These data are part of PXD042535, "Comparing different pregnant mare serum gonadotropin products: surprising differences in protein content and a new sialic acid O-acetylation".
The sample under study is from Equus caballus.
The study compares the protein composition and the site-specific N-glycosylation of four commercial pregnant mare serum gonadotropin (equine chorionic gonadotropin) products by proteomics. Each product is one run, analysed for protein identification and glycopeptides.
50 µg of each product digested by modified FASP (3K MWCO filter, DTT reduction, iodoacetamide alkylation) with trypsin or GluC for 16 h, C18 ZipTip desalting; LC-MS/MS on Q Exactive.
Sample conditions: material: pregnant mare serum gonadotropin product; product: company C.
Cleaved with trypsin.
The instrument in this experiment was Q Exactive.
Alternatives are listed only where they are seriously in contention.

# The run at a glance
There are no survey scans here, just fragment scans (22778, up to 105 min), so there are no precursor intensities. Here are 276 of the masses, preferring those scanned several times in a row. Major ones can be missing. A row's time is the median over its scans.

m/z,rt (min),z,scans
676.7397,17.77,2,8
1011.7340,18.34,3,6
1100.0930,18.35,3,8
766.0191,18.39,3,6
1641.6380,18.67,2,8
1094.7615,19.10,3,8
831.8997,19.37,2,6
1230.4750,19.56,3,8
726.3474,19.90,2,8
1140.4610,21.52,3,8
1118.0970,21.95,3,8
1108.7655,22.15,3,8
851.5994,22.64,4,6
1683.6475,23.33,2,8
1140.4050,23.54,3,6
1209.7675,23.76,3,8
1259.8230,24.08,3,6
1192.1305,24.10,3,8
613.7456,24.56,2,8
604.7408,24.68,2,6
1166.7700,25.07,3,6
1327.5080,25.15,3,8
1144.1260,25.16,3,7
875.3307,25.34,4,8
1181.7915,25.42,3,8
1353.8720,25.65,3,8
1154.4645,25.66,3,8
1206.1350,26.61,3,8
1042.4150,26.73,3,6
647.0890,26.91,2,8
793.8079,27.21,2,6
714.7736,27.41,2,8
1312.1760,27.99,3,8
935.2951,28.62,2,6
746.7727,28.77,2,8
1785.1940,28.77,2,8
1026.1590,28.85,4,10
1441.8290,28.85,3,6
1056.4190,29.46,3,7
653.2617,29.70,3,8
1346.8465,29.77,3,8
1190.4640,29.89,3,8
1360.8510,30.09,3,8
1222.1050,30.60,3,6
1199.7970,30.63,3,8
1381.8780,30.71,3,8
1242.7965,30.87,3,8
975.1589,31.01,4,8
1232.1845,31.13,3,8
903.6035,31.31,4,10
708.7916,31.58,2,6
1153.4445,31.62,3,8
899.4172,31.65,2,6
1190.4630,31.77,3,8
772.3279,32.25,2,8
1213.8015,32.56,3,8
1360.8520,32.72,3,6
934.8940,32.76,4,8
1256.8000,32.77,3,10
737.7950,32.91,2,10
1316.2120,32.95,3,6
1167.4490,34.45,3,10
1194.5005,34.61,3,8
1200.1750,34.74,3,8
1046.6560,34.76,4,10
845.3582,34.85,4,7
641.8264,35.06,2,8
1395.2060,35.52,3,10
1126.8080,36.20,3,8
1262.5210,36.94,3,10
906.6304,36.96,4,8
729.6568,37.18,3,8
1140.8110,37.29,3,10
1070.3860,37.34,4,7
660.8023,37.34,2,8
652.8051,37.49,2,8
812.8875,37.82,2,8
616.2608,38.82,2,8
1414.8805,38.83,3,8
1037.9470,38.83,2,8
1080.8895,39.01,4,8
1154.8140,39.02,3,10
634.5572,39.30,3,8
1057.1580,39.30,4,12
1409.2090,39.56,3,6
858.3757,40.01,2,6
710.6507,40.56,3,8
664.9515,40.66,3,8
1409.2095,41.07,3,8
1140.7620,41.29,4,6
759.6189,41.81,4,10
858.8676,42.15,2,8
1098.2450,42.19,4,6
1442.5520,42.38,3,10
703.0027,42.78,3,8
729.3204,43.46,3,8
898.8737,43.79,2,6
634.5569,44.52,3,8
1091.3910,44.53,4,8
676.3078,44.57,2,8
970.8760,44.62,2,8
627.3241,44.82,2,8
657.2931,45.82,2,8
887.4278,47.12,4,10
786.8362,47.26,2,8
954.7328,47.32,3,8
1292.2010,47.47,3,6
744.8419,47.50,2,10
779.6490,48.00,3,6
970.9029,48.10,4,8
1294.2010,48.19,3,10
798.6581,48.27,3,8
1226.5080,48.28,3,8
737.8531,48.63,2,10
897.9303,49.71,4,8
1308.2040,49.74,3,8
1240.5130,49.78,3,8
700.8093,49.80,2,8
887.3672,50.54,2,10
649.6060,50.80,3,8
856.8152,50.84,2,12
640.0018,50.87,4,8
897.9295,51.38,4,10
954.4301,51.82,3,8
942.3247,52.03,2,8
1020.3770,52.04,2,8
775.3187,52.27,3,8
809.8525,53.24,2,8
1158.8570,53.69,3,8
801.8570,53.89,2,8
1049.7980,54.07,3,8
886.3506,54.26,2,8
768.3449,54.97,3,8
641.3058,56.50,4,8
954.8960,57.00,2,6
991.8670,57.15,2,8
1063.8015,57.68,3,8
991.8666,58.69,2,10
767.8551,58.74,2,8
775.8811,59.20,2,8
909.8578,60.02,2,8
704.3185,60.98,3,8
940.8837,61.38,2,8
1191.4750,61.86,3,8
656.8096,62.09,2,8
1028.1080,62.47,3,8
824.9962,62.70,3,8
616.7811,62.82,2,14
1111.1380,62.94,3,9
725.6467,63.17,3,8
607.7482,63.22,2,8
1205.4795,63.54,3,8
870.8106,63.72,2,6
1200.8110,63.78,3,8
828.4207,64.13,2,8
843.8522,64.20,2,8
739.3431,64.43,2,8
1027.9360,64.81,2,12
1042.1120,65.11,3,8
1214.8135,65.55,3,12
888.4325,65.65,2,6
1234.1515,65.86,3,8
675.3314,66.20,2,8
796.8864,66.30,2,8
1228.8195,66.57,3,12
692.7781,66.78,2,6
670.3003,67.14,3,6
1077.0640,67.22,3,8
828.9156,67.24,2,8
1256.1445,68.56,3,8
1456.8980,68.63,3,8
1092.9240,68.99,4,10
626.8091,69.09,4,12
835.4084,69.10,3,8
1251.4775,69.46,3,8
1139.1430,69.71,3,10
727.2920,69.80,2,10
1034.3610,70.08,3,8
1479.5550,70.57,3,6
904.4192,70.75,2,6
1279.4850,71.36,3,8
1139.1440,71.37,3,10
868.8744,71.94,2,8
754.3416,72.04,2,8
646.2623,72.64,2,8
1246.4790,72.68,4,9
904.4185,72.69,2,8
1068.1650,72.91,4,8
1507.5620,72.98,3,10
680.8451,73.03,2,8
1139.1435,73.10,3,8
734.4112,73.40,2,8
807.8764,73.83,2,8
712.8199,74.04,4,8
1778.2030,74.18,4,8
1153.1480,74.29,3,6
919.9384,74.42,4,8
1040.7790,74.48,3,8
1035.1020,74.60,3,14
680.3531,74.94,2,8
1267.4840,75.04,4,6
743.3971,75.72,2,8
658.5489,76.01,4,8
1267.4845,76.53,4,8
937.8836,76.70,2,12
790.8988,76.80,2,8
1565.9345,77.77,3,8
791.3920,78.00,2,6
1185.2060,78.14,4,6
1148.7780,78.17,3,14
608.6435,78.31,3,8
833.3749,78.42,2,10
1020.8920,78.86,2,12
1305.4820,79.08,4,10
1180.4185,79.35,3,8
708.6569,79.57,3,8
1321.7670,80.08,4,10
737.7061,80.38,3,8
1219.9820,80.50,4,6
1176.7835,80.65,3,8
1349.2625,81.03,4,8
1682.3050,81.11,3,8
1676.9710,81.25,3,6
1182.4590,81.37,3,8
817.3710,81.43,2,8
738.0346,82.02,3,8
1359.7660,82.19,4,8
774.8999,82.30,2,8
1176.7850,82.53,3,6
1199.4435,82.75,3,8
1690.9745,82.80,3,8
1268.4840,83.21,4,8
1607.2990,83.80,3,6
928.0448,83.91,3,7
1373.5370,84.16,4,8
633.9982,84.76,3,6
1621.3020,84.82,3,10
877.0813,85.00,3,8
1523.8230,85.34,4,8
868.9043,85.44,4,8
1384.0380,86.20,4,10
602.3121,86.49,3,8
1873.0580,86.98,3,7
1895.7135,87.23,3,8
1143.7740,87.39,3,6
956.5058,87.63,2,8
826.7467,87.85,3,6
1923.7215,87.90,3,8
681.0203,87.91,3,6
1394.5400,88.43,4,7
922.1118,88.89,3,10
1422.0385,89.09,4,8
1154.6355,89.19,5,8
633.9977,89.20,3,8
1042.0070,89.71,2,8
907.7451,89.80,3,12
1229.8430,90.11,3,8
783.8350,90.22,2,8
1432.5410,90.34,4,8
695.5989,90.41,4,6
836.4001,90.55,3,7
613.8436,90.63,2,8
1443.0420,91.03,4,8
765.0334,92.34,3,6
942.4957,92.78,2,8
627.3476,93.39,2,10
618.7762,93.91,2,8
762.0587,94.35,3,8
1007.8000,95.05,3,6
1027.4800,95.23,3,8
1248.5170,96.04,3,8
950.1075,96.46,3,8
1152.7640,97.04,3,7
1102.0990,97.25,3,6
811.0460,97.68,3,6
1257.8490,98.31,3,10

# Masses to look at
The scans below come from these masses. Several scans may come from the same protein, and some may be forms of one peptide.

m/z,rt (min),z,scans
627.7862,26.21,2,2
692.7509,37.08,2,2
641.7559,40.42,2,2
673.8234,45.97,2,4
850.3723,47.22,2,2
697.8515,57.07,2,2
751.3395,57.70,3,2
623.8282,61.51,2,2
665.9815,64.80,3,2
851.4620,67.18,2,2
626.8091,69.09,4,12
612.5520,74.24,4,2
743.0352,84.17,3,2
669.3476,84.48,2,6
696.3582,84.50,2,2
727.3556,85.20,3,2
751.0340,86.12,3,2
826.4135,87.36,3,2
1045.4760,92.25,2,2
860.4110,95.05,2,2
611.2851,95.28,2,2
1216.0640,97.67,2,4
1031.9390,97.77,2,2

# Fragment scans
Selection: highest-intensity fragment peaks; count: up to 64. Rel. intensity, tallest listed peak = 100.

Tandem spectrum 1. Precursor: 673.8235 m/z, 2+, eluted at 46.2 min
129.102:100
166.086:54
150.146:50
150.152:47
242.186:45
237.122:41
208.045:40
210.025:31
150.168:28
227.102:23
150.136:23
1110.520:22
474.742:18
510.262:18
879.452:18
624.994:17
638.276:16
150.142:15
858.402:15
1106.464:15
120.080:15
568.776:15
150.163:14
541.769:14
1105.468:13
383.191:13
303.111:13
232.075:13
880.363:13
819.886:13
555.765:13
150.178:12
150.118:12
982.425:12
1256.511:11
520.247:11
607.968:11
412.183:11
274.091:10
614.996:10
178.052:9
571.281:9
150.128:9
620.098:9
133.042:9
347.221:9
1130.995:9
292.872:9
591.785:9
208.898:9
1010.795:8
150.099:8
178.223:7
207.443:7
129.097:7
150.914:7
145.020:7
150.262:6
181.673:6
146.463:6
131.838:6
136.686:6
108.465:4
Interpretation: LKPEPDAQC(+57.02)AAF (confidence 75%)
From: Albumin (ALB, P35747), if the peptide is right
Labelled peaks: 166.086 (y1+); 242.186 (b2+); 237.122 (y2+); 1110.520 (b10+); 879.452 (b8+); 638.276 (int(PEPDAQ)); 1106.464 (y10+ isotope); 120.080 (Imm-F); 1105.468 (y10+); 303.111 (int(C(+57.02)AA)); 555.765 (b10++); 520.247 (b9++); 412.183 (int(PDAQ)); 133.042 (Imm-C(cam))

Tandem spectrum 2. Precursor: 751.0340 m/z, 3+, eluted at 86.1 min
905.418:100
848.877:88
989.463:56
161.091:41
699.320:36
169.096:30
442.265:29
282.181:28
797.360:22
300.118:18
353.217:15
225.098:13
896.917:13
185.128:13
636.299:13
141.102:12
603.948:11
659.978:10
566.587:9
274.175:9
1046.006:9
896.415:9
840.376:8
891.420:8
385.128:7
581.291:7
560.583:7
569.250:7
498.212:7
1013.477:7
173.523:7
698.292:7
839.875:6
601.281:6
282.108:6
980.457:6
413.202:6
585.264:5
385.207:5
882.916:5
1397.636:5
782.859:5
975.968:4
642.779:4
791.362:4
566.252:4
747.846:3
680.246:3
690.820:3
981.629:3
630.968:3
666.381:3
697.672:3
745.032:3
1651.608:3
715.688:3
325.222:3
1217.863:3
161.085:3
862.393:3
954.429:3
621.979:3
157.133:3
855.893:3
Interpretation: SHC(+57.02)IAEVKEDDLPSDLPALAA (confidence 99%)
From: Albumin (ALB, P35747)
Labelled peaks: 905.418 (b16++); 848.877 (b15++); 989.463 (b18++); 161.091 (y2+); 699.320 (b12++); 169.096 (int(PA)); 442.265 (y5+); 282.181 (int(LPA)); 797.360 (b7+); 300.118 (int(PSD)); 353.217 (int(PALA)); 225.098 (b2+); 896.917 (b16-H2O++ isotope); 185.128 (int(IA)); 141.102 (int(PA-CO)); 274.175 (y3+); 1046.006 (b19++); 896.415 (b16-H2O++); 840.376 (b15-H2O++ isotope); 385.128 (b3+); 581.291 (int(PSDLPA)); 569.250 (b5+); 498.212 (b4+); 698.292 (b6+); 839.875 (b15-H2O++); 282.108 (int(PSD-H2O)); 980.457 (b18-H2O++); 413.202 (int(DLPS)); 585.264 (b10++); 1397.636 (b12+); 642.779 (b11++); 791.362 (b14++); 747.846 (b13++); 745.032 (p-H2O+++); 157.133 (int(IA-CO))

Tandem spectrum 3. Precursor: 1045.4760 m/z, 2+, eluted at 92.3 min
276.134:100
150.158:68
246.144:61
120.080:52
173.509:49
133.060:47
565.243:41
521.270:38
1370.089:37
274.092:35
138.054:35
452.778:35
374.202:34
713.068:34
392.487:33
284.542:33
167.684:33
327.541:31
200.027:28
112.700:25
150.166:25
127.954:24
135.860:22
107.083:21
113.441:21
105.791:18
Interpretation: ATNYNPGSQSTDYGIFQIN (confidence 60%)
From: lysozyme (LYZ, F7CU94), if the peptide is right
Labelled peaks: 246.144 (y2+); 120.080 (Imm-F); 133.060 (y1+); 521.270 (y4+); 374.202 (y3+)

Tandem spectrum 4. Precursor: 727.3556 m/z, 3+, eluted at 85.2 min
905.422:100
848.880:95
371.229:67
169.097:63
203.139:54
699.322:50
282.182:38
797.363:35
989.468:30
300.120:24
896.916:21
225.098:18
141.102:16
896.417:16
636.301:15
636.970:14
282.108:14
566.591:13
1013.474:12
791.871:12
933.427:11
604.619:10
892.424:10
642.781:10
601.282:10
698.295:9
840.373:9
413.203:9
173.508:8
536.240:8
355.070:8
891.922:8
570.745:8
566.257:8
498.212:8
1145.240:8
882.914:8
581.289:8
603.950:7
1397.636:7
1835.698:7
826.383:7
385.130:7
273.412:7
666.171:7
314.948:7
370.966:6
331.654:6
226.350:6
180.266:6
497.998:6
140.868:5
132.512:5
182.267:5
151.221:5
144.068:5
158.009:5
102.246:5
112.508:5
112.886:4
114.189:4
Compared with scan 2, this peptide measures about 71.04 Da lighter. Recurring here: scan 2's b6+, b7+, b11++, b12+, b12++, b15++, b16++ and b18++. Shifted by that mass: that scan's y3+ to 203.139 (y2+ here), y5+ to 371.229 (y4+ here).
Interpretation: SHC(+57.02)IAEVKEDDLPSDLPALA (confidence 99%)
From: Albumin (ALB, P35747)
Labelled peaks: 905.422 (b16++); 848.880 (b15++); 371.229 (y4+); 169.097 (int(PA)); 203.139 (y2+); 699.322 (b12++); 282.182 (int(LPA)); 797.363 (b7+); 989.468 (b18++); 300.120 (int(PSD)); 896.916 (b16-NH3++); 225.098 (b2+); 141.102 (int(PA-CO)); 896.417 (b16-H2O++); 282.108 (int(PSD-H2O)); 642.781 (b11++); 698.295 (b6+); 840.373 (b15-NH3++); 413.203 (int(DLPS)); 498.212 (b4+); 1397.636 (b12+); 385.130 (b3+)

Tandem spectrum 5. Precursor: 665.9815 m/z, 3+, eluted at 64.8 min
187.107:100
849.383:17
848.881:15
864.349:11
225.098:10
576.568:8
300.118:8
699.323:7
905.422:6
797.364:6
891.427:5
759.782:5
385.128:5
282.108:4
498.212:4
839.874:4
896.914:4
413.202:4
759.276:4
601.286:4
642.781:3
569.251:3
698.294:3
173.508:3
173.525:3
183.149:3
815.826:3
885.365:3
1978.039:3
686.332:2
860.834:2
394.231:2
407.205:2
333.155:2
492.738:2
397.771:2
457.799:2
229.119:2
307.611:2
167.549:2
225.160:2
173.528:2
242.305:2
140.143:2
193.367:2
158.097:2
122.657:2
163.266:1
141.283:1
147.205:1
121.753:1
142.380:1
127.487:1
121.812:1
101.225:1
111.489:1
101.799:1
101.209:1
Relative to scan 4, this peptide measures about 184.12 Da lighter. Recurring here: scan 4's b3+, b4+, b6+, b7+, b11++, b12++, b15++ and b16++. Moved by the same mass: that scan's y4+ to 187.107 (y2+ here).
Interpretation: SHC(+57.02)IAEVKEDDLPSDLPA (confidence 99%)
From: Albumin (ALB, P35747)
Labelled peaks: 187.107 (y2+); 849.383 (b15++ isotope); 848.881 (b15++); 225.098 (b2+); 300.118 (int(PSD)); 699.323 (b12++); 905.422 (b16++); 797.364 (b7+); 385.128 (b3+); 282.108 (int(PSD-H2O)); 498.212 (b4+); 839.874 (b15-H2O++); 896.914 (b16-NH3++); 413.202 (int(DLPS)); 642.781 (b11++); 569.251 (b5+); 698.294 (b6+); 229.119 (int(EV))

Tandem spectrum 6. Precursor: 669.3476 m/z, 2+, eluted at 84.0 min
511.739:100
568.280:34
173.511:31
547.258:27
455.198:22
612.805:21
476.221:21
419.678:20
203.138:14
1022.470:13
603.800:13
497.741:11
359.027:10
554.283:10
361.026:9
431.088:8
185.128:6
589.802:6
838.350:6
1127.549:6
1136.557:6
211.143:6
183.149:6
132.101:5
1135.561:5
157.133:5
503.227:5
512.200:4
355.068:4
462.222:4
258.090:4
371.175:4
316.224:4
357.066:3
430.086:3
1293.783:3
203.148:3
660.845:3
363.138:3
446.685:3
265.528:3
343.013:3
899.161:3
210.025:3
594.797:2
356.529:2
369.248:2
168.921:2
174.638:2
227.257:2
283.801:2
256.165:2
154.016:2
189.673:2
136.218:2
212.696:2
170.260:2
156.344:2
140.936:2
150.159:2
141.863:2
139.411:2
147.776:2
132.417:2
Interpretation: LPC(+57.02)SENHLALAL (confidence 99%)
From: Albumin (ALB, P35747)
Labelled peaks: 511.739 (b9++); 568.280 (b10++); 612.805 (y11++); 476.221 (b8++); 419.678 (b7++); 203.138 (y2+); 1022.470 (b9+); 603.800 (b11++); 185.128 (y2-H2O+); 838.350 (b7+); 1127.549 (y10+); 1136.557 (b10+ isotope); 211.143 (b2+); 183.149 (a2+); 132.101 (y1+); 1135.561 (b10+); 503.227 (b9-NH3++); 258.090 (int(PC(+57.02))); 371.175 (b3+); 316.224 (y3+); 594.797 (b11-H2O++); 369.248 (y4-H2O+); 256.165 (int(ALA))

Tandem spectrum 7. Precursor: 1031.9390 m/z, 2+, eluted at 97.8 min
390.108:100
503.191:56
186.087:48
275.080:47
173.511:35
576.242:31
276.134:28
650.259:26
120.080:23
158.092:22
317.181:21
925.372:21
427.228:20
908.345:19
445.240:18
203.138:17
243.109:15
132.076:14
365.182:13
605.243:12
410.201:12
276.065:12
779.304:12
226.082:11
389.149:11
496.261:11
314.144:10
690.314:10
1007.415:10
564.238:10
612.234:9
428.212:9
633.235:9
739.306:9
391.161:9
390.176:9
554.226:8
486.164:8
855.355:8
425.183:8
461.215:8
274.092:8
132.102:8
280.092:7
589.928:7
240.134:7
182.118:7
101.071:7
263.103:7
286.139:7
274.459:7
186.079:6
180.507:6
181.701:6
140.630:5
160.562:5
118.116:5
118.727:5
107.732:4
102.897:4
Interpretation: NC(+57.02)DLFEEVGEYDFQNAL (confidence 99%)
From: Albumin (ALB, P35747)
Labelled peaks: 390.108 (b3+); 503.191 (b4+); 186.087 (int(NA)); 275.080 (b2+); 276.134 (int(FQ)); 650.259 (b5+); 120.080 (Imm-F); 158.092 (int(NA-CO)); 317.181 (y3+); 427.228 (y4-H2O+); 908.345 (b7+); 445.240 (y4+); 203.138 (y2+); 243.109 (int(QN)); 276.065 (int(C(+57.02)D)); 779.304 (b6+); 389.149 (int(C(+57.02)DL)); 314.144 (int(QNA)); 690.314 (y6-NH3+); 1007.415 (b8+); 428.212 (y4-NH3+); 633.235 (b5-NH3+); 391.161 (int(DFQ)); 390.176 (int(FQN)); 554.226 (int(YDFQ)); 486.164 (b4-NH3+); 461.215 (int(FQNA)); 132.102 (y1+); 101.071 (Imm-Q); 263.103 (int(DF)); 286.139 (int(EVG))

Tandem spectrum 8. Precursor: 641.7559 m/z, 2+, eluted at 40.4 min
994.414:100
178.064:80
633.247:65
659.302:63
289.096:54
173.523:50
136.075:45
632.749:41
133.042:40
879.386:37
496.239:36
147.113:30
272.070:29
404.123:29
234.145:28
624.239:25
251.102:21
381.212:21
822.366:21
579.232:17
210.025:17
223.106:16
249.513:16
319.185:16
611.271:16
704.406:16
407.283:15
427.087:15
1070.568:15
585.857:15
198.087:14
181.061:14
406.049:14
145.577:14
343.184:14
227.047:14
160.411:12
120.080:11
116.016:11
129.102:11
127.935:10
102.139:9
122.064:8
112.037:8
Interpretation: C(+57.02)QDGYYDFSK (confidence 99%)
From: Multiple epidermal growth factor-like domains protein 9 (MEGF9, F7CNQ3)
Labelled peaks: 994.414 (y8+); 633.247 (p-NH3++); 659.302 (y5+); 289.096 (b2+); 136.075 (Imm-Y); 632.749 (p-H2O++); 133.042 (a1+); 879.386 (y7+); 496.239 (y4+); 147.113 (y1+); 272.070 (b2-NH3+); 404.123 (b3+); 234.145 (y2+); 381.212 (y3+); 822.366 (y6+); 120.080 (Imm-F); 129.102 (y1-H2O+)

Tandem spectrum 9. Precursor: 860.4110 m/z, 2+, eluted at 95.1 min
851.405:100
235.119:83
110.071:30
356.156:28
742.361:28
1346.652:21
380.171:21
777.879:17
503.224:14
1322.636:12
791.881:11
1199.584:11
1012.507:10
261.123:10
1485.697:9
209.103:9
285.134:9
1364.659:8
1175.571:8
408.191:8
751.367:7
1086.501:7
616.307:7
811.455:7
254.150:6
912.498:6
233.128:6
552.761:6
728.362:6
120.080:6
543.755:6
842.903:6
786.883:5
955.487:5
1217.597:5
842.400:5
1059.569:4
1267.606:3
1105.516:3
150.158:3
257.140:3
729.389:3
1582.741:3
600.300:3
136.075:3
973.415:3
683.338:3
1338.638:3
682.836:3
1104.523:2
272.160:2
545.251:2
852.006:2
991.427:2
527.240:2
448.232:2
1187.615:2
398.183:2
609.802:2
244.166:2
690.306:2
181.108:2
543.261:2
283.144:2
Interpretation: HPYFYGPELLFHAE (confidence 99%)
From: Albumin (ALB, P35747)
Labelled peaks: 851.405 (p-H2O++); 235.119 (b2+); 110.071 (Imm-H); 356.156 (y3+); 742.361 (b12-H2O++); 1346.652 (b11-H2O+); 380.171 (b3-H2O+); 777.879 (b13-H2O++); 503.224 (y4+); 1322.636 (y11+); 791.881 (y13++); 1199.584 (b10-H2O+); 1012.507 (y9+); 261.123 (int(PY)); 1485.697 (y12+); 209.103 (int(HA)); 285.134 (int(FH)); 1364.659 (b11+); 1175.571 (y10+); 408.191 (int(PYF)); 751.367 (b12++); 1086.501 (b9-H2O+); 616.307 (y5+); 233.128 (int(PY-CO)); 552.761 (b9++); 120.080 (Imm-F); 543.755 (b9-H2O++); 786.883 (b13++); 955.487 (y8+); 1217.597 (b10+); 257.140 (int(FH-CO)); 729.389 (y6+); 1582.741 (y13+); 600.300 (b10-H2O++); 136.075 (Imm-Y); 973.415 (b8-H2O+); 683.338 (b11++ isotope); 682.836 (b11++); 1104.523 (b9+); 545.251 (b4+); 991.427 (b8+); 527.240 (b4-H2O+); 398.183 (b3+); 690.306 (b5-H2O+); 181.108 (int(HA-CO))

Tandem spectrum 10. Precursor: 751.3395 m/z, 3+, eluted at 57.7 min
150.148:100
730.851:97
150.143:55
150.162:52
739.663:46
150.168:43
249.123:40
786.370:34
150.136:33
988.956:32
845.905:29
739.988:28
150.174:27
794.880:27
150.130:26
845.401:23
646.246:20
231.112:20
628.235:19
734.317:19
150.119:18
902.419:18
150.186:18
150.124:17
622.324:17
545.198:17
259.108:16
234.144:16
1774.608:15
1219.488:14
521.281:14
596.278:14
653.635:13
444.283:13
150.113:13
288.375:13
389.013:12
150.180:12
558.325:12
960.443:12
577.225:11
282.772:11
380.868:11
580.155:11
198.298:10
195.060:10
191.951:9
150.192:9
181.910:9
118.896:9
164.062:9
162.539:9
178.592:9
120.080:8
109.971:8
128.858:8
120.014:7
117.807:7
Interpretation: EFGDNTQGC(+57.02)TTAGAHFNPLSK (confidence 90%)
From: Superoxide dismutase [Cu-Zn] (SOD1, P00443)
Labelled peaks: 730.851 (y14++); 249.123 (a2+); 786.370 (y15-NH3++); 845.905 (y16++ isotope); 794.880 (y15++); 845.401 (y16++); 646.246 (b6-H2O+); 902.419 (y17++); 622.324 (y12++); 545.198 (b5-H2O+); 259.108 (b2-H2O+); 234.144 (y2+); 521.281 (y10++); 444.283 (y4+); 558.325 (y5+); 120.080 (Imm-F)

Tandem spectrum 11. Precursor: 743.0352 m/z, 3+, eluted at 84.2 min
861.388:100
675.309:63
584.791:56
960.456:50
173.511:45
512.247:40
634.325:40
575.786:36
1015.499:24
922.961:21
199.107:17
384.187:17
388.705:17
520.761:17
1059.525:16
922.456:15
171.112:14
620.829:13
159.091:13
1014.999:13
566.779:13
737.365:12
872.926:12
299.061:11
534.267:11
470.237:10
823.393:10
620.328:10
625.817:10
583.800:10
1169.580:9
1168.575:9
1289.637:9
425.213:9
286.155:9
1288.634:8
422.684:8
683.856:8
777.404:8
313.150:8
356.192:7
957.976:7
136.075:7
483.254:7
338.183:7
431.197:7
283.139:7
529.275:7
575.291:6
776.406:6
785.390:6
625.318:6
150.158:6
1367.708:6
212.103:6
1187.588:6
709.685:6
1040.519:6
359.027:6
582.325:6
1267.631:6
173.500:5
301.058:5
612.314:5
Interpretation: TPNAVVGHYTQVVWYSSYR (confidence 99%)
From: Cysteine-rich secretory protein 3 (CRISP3, O19010)
Labelled peaks: 861.388 (y6+); 675.309 (y5+); 584.791 (b11++); 960.456 (y7+); 512.247 (y4+); 634.325 (b12++); 575.786 (b11-H2O++); 1015.499 (y17++ isotope); 922.961 (y15++ isotope); 199.107 (b2+); 384.187 (b4+); 388.705 (b8++); 520.761 (b10++); 1059.525 (y8+); 922.456 (y15++); 171.112 (a2+); 159.091 (Imm-W); 1014.999 (y17++); 737.365 (p-NH3+++); 872.926 (y14++); 470.237 (b9++); 823.393 (y13++); 625.817 (b12-NH3++); 1169.580 (y9-H2O+); 1168.575 (b11+); 1289.637 (y10+ isotope); 425.213 (y3+); 286.155 (int(VW)); 1288.634 (y10+); 422.684 (y6-NH3++); 683.856 (b13++); 313.150 (b3+); 356.192 (a4+); 957.976 (y16++); 136.075 (Imm-Y); 483.254 (b5+); 338.183 (y2+); 431.197 (y6++); 283.139 (int(PNA)); 776.406 (b8+); 625.318 (b12-H2O++); 212.103 (int(PN)); 1187.588 (y9+); 1040.519 (b10+); 582.325 (b6+); 1267.631 (b12+)

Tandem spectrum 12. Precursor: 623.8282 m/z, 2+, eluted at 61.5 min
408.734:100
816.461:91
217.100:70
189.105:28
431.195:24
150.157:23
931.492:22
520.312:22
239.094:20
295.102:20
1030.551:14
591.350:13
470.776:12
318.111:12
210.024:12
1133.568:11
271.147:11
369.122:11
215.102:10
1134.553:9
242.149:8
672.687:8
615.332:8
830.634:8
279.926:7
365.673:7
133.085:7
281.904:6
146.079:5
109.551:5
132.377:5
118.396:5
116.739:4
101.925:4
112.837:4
Interpretation: ICVDPQAPLYK (confidence 99%)
From: Multifunctional fusion protein (LOC100630489, F6RMK1)
Labelled peaks: 408.734 (y7++); 816.461 (y7+); 217.100 (b2+); 189.105 (a2+); 431.195 (b4+); 931.492 (y8+); 520.312 (y4+); 1030.551 (y9+); 591.350 (y5+); 318.111 (int(CVD)); 1133.568 (y10+); 215.102 (int(VD))

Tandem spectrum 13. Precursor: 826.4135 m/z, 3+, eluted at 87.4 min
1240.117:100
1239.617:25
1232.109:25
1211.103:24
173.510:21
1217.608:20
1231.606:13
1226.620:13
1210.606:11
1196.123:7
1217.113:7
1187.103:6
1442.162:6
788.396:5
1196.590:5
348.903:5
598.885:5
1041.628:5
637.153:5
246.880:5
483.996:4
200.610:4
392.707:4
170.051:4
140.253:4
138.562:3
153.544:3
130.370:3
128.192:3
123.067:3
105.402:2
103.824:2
Interpretation: unidentified

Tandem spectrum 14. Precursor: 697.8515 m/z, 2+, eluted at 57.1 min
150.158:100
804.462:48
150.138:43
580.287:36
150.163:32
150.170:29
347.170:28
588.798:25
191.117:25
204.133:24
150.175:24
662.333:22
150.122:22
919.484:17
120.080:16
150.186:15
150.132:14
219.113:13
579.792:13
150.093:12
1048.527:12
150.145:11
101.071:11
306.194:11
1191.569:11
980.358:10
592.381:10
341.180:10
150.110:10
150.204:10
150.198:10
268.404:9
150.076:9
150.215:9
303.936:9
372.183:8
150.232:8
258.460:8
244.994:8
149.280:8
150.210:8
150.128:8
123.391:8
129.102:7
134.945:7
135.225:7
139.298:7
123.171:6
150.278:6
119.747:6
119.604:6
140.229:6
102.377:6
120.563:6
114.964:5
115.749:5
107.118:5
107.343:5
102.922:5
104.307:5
Interpretation: AFQEDPDKFLGK (confidence 99%)
From: Albumin (ALB, P35747)
Labelled peaks: 804.462 (y7+); 580.287 (y10-NH3++); 347.170 (b3+); 588.798 (y10++); 191.117 (a2+); 204.133 (y2+); 662.333 (y11++); 919.484 (y8+); 120.080 (Imm-F); 219.113 (b2+); 579.792 (y10-H2O++); 1048.527 (y9+); 101.071 (Imm-Q); 1191.569 (b10+); 592.381 (y5+); 341.180 (int(PDK)); 129.102 (y1-H2O+)

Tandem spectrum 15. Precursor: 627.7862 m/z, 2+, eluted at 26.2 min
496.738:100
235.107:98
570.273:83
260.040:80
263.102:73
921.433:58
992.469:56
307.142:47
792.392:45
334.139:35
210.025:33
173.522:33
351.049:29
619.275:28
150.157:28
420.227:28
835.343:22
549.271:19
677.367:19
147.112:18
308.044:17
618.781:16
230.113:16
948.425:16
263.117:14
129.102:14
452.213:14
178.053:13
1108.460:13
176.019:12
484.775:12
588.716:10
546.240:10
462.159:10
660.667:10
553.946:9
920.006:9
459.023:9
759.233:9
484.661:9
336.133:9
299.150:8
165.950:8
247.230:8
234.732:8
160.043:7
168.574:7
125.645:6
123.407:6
Interpretation: DFAEDKEIC(+57.02)K (confidence 99%)
From: Albumin (ALB, P35747)
Labelled peaks: 496.738 (y8++); 235.107 (a2+); 570.273 (y9++); 263.102 (b2+); 921.433 (y7+); 992.469 (y8+); 307.142 (y2+); 792.392 (y6+); 334.139 (b3+); 619.275 (p-NH3++); 420.227 (y3+); 835.343 (b7+); 549.271 (y4+); 677.367 (y5+); 147.112 (y1+); 618.781 (p-H2O++); 948.425 (b8+); 129.102 (y1-H2O+); 452.213 (y7-H2O++); 1108.460 (b9+)

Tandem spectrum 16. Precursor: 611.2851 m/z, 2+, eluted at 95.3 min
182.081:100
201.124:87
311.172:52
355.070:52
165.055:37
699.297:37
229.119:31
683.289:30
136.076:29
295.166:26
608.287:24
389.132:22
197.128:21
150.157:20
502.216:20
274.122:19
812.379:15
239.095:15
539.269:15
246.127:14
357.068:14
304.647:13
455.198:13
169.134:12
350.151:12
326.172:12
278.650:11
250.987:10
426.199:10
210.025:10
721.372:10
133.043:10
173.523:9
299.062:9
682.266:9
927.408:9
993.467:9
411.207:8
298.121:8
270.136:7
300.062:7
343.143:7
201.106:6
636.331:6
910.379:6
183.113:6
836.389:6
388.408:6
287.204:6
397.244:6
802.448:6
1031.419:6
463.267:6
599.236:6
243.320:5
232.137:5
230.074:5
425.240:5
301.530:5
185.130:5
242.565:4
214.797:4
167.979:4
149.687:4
Interpretation: DIPVNPMC(+57.02)IY (confidence 99%)
From: Antithrombin-III (SERPINC1, A0A9L0S3J2)
Labelled peaks: 182.081 (y1+); 201.124 (a2+); 311.172 (int(PVN)); 699.297 (int(PVNPMC(+57.02))); 229.119 (b2+); 683.289 (y5+); 136.076 (Imm-Y); 295.166 (y2+); 389.132 (int(PMC(+57.02))); 502.216 (int(PMC(+57.02)I)); 539.269 (int(PVNPM)); 455.198 (y3+); 326.172 (b3+); 133.043 (Imm-C(cam)); 927.408 (b8+); 343.143 (int(NPM)); 636.331 (b6+); 910.379 (b8-NH3+); 397.244 (a4+); 425.240 (b4+)

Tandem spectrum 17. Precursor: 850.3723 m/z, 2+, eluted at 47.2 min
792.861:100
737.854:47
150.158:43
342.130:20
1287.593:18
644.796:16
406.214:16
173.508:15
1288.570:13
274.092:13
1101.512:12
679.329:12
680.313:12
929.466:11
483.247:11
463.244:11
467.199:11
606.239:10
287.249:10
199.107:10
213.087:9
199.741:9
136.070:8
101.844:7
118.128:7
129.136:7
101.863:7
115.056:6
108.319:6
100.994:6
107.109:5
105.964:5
Interpretation: DPEAGEGDLHC(+57.02)LC(+57.02)VK (confidence 99%)
From: Multifunctional fusion protein (LOC100630489, F6RMK1)
Labelled peaks: 792.861 (y14++); 342.130 (b3+); 1287.593 (y11+); 406.214 (y3+); 1101.512 (y9+); 679.329 (y5+); 929.466 (y7+); 213.087 (b2+)

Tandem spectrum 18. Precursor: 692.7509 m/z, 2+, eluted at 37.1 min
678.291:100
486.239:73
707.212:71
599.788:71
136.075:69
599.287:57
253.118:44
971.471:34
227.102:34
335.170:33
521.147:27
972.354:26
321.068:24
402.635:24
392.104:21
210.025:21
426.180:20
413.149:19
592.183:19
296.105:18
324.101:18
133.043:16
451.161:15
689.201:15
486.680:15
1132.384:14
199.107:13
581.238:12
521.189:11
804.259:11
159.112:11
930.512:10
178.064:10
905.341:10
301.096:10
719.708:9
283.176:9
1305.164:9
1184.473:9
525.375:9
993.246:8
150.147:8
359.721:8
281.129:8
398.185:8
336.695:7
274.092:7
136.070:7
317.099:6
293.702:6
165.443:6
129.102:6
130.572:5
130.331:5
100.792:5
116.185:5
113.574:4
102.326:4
Interpretation: C(+57.02)C(+57.02)AEADPPAC(+57.02)YA (confidence 99%)
From: a variant or close relative of Albumin (ALB, P35747)
Labelled peaks: 678.291 (y6+); 707.212 (b6+); 136.075 (Imm-Y); 253.118 (y2+); 521.147 (b4+); 972.354 (b9+); 321.068 (b2+); 392.104 (b3+); 426.180 (int(PPAC(+57.02))); 413.149 (y3+); 592.183 (b5+); 296.105 (int(C(+57.02)Y-CO)); 324.101 (int(C(+57.02)Y)); 133.043 (a1+); 689.201 (b6-H2O+); 1132.384 (b10+); 581.238 (y5+); 804.259 (b7+)

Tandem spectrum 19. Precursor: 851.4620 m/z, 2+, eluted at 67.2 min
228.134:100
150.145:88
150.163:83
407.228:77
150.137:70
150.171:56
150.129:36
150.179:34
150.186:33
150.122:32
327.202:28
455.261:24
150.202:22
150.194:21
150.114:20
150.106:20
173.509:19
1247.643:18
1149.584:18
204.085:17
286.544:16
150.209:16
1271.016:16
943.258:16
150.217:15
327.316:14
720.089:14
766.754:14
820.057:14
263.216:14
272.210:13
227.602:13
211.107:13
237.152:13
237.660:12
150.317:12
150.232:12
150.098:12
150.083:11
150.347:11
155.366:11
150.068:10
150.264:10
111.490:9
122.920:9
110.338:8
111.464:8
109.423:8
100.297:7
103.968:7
Interpretation: VQVQVNEQSVALPYK (confidence 90%)
From: Mucin 2, oligomeric mucus/gel-forming (A0A9L0SXN7)
Labelled peaks: 228.134 (b2+); 407.228 (y3+); 327.202 (b3+); 455.261 (b4+); 211.107 (b2-NH3+)

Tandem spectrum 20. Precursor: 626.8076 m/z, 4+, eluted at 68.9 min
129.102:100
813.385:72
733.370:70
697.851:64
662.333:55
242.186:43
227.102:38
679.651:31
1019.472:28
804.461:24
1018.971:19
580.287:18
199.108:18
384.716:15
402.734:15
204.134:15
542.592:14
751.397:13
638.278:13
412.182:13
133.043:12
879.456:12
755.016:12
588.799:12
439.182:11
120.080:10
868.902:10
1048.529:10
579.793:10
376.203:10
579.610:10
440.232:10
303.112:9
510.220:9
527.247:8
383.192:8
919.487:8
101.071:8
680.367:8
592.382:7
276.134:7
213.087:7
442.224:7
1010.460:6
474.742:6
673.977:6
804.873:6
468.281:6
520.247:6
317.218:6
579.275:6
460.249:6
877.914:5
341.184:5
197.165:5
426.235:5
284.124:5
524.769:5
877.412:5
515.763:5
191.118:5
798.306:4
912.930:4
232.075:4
Relative to scan 14, this peptide measures about 1109.51 Da heavier. Shared peaks include that scan's y2+, y5+, y7+, y8+, y9+, y10++ and y11++.
Interpretation: LKPEPDAQC(+57.02)AAFQEDPDKFLGK (confidence 99%)
From: Albumin (ALB, P35747)
Labelled peaks: 129.102 (y1-H2O+); 813.385 (y14++); 733.370 (y13++); 697.851 (y12++); 662.333 (y11++); 242.186 (b2+); 227.102 (int(PE)); 679.651 (y18+++); 1019.472 (y18++ isotope); 804.461 (y7+); 1018.971 (y18++); 580.287 (y10-NH3++); 199.108 (int(PE-CO)); 402.734 (y7++); 204.134 (y2+); 542.592 (y14+++); 751.397 (b7+); 638.278 (int(PEPDAQ)); 412.182 (int(PDAQ)); 133.043 (Imm-C(cam)); 879.456 (b8+); 755.016 (y20+++); 588.799 (y10++); 439.182 (int(PEPD)); 120.080 (Imm-F); 868.902 (y15-NH3++); 1048.529 (y9+); 579.793 (y10-H2O++); 376.203 (b7++); 440.232 (b8++); 303.112 (int(C(+57.02)AA)); 510.220 (int(PEPDA)); 919.487 (y8+); 101.071 (Imm-Q); 680.367 (b6+); 592.382 (y5+); 276.134 (int(FQ)); 213.087 (int(PD)); 1010.460 (y18-NH3++); 804.873 (y14-NH3++); 468.281 (b4+); 520.247 (b9++); 317.218 (y3+); 460.249 (y8++); 877.914 (y15++ isotope); 341.184 (int(PDK)); 284.124 (int(PDA)); 524.769 (y9++); 877.412 (y15++); 515.763 (y9-H2O++); 912.930 (y16++); 232.075 (int(C(+57.02)A))

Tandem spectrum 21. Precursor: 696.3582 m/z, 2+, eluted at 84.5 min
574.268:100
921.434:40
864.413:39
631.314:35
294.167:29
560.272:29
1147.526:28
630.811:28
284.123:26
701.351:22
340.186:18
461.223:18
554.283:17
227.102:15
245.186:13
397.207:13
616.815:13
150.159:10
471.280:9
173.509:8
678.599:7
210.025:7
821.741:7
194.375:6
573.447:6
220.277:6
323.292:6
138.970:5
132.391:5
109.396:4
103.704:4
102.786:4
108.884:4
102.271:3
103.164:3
Interpretation: RHPYFYGPELL (confidence 99%)
From: Albumin (ALB, P35747)
Labelled peaks: 574.268 (b9++); 921.434 (b7+); 864.413 (b6+); 631.314 (b10++ isotope); 294.167 (b2+); 1147.526 (b9+); 630.811 (b10++); 284.123 (int(GPE)); 701.351 (b5+); 340.186 (int(PEL)); 461.223 (b7++); 554.283 (b4+); 227.102 (int(PE)); 245.186 (y2+); 397.207 (int(GPEL)); 471.280 (y4+)

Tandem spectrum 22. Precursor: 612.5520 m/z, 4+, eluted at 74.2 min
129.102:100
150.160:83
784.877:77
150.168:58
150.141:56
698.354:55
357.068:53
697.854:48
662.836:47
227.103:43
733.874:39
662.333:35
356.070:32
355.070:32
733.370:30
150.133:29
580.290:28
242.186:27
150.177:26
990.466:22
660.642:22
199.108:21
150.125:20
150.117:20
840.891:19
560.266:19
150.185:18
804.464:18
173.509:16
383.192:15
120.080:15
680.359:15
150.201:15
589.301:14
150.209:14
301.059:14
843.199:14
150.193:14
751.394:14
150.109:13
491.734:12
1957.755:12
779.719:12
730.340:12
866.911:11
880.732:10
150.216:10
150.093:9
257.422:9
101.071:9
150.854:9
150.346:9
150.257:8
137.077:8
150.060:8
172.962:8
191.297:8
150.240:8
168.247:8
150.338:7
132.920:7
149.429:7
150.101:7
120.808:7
Relative to scan 20, this peptide measures about 57.02 Da lighter. Shared peaks include that scan's b2+, b6+, b7+, y7+, y11++, y12++ and y13++. Moved by the same mass, divided by the ion's charge: scan 20's b9++ to 491.734, y14++ to 784.877, y18++ to 990.466, y18+++ to 660.642.
Interpretation: LKPEPDAQCAAFQEDPDKFLGK (confidence 90%)
From: Albumin (ALB, P35747)
Labelled peaks: 129.102 (y1-H2O+); 784.877 (y14++); 698.354 (y12++ isotope); 697.854 (y12++); 662.836 (y11++ isotope); 733.874 (y13++ isotope); 662.333 (y11++); 733.370 (y13++); 580.290 (y10-NH3++); 242.186 (b2+); 990.466 (y18++); 660.642 (y18+++); 804.464 (y7+); 120.080 (Imm-F); 680.359 (b6+); 751.394 (b7+); 491.734 (b9++); 101.071 (Imm-Q)

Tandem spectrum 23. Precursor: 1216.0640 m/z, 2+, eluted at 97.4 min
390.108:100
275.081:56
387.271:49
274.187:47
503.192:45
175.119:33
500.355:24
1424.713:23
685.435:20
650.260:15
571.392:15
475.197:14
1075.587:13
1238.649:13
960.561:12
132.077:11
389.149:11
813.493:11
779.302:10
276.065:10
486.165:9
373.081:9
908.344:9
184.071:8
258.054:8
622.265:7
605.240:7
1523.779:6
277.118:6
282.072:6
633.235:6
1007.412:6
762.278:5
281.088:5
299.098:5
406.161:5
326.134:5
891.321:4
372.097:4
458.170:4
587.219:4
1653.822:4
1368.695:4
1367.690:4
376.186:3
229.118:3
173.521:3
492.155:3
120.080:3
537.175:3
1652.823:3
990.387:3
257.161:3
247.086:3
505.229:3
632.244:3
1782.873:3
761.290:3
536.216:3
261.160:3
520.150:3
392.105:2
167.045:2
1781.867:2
Compared with scan 7, this peptide measures about 368.25 Da heavier. The peaks in common include scan 7's b2+, b3+, b4+, b5+, b6+, b7+ and b8+. Shifted by that mass: scan 7's y1+ to 500.355 (y4+ here), y2+ to 571.392 (y5+ here), y3+ to 685.435 (y6+ here), y4+ to 813.493 (y7+ here).
Interpretation: NC(+57.02)DLFEEVGEYDFQNALIVR (confidence 99%)
From: Albumin (ALB, P35747)
Labelled peaks: 390.108 (b3+); 275.081 (b2+); 387.271 (y3+); 274.187 (y2+); 503.192 (b4+); 175.119 (y1+); 500.355 (y4+); 1424.713 (y12+); 685.435 (y6+); 650.260 (b5+); 571.392 (y5+); 475.197 (a4+); 1075.587 (y9+); 1238.649 (y10+); 960.561 (y8+); 389.149 (int(C(+57.02)DL)); 813.493 (y7+); 779.302 (b6+); 276.065 (int(C(+57.02)D)); 486.165 (b4-NH3+); 373.081 (b3-NH3+); 908.344 (b7+); 258.054 (b2-NH3+); 622.265 (a5+); 1523.779 (y13+); 277.118 (int(FE)); 633.235 (b5-NH3+); 1007.412 (b8+); 762.278 (b6-NH3+); 406.161 (int(FEE)); 891.321 (b7-NH3+); 372.097 (b3-H2O+); 1653.822 (y14+ isotope); 1368.695 (y11+ isotope); 1367.690 (y11+); 376.186 (int(DLF)); 229.118 (int(DL)); 120.080 (Imm-F); 1652.823 (y14+); 990.387 (b8-NH3+); 257.161 (y2-NH3+); 247.086 (a2+); 505.229 (int(DLFE)); 632.244 (b5-H2O+); 1782.873 (y15+ isotope); 761.290 (b6-H2O+); 536.216 (int(C(+57.02)DLF)); 261.160 (int(LF)); 1781.867 (y15+)

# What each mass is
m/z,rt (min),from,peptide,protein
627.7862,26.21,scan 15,DFAEDKEIC(+57.02)K,ALB
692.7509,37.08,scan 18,C(+57.02)C(+57.02)AEADPPAC(+57.02)YA,a variant or close relative of ALB
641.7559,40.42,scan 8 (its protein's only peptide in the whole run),C(+57.02)QDGYYDFSK,MEGF9 (rests on one peptide)
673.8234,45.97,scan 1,LKPEPDAQC(+57.02)AAF (uncertain),"ALB, if the peptide is right"
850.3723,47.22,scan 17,DPEAGEGDLHC(+57.02)LC(+57.02)VK,Multifunctional fusion protein (F6RMK1)
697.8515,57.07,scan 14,AFQEDPDKFLGK,ALB
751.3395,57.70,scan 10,EFGDNTQGC(+57.02)TTAGAHFNPLSK,SOD1
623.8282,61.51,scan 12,ICVDPQAPLYK,Multifunctional fusion protein (F6RMK1)
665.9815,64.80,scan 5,SHC(+57.02)IAEVKEDDLPSDLPA,ALB
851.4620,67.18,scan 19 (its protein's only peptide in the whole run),VQVQVNEQSVALPYK,"Mucin 2, oligomeric mucus/gel-forming (A0A9L0SXN7) (rests on one peptide)"
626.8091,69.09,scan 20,LKPEPDAQC(+57.02)AAFQEDPDKFLGK,ALB
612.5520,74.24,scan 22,LKPEPDAQCAAFQEDPDKFLGK,ALB
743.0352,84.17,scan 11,TPNAVVGHYTQVVWYSSYR,CRISP3
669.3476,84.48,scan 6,LPC(+57.02)SENHLALAL,ALB
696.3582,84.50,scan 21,RHPYFYGPELL,ALB
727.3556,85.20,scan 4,SHC(+57.02)IAEVKEDDLPSDLPALA,ALB
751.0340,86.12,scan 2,SHC(+57.02)IAEVKEDDLPSDLPALAA,ALB
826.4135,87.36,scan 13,no label,-
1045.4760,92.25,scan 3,ATNYNPGSQSTDYGIFQIN (uncertain),"LYZ, if the peptide is right"
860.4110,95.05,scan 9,HPYFYGPELLFHAE,ALB
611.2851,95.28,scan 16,DIPVNPMC(+57.02)IY,SERPINC1
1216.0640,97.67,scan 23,NC(+57.02)DLFEEVGEYDFQNALIVR,ALB
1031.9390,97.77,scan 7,NC(+57.02)DLFEEVGEYDFQNAL,ALB

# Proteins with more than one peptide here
- Scans 2, 4, 5, 6, 7, 9, 14, 15, 18, 20, 21, 22 and 23: 12 peptides of Albumin (ALB, P35747) or of its close relatives. Scan 1 may belong here too.
- Scans 12 and 17: 2 peptides of Multifunctional fusion protein (LOC100630489, F6RMK1). These scans cover residues 36-50 and 87-97 of its 111 residues.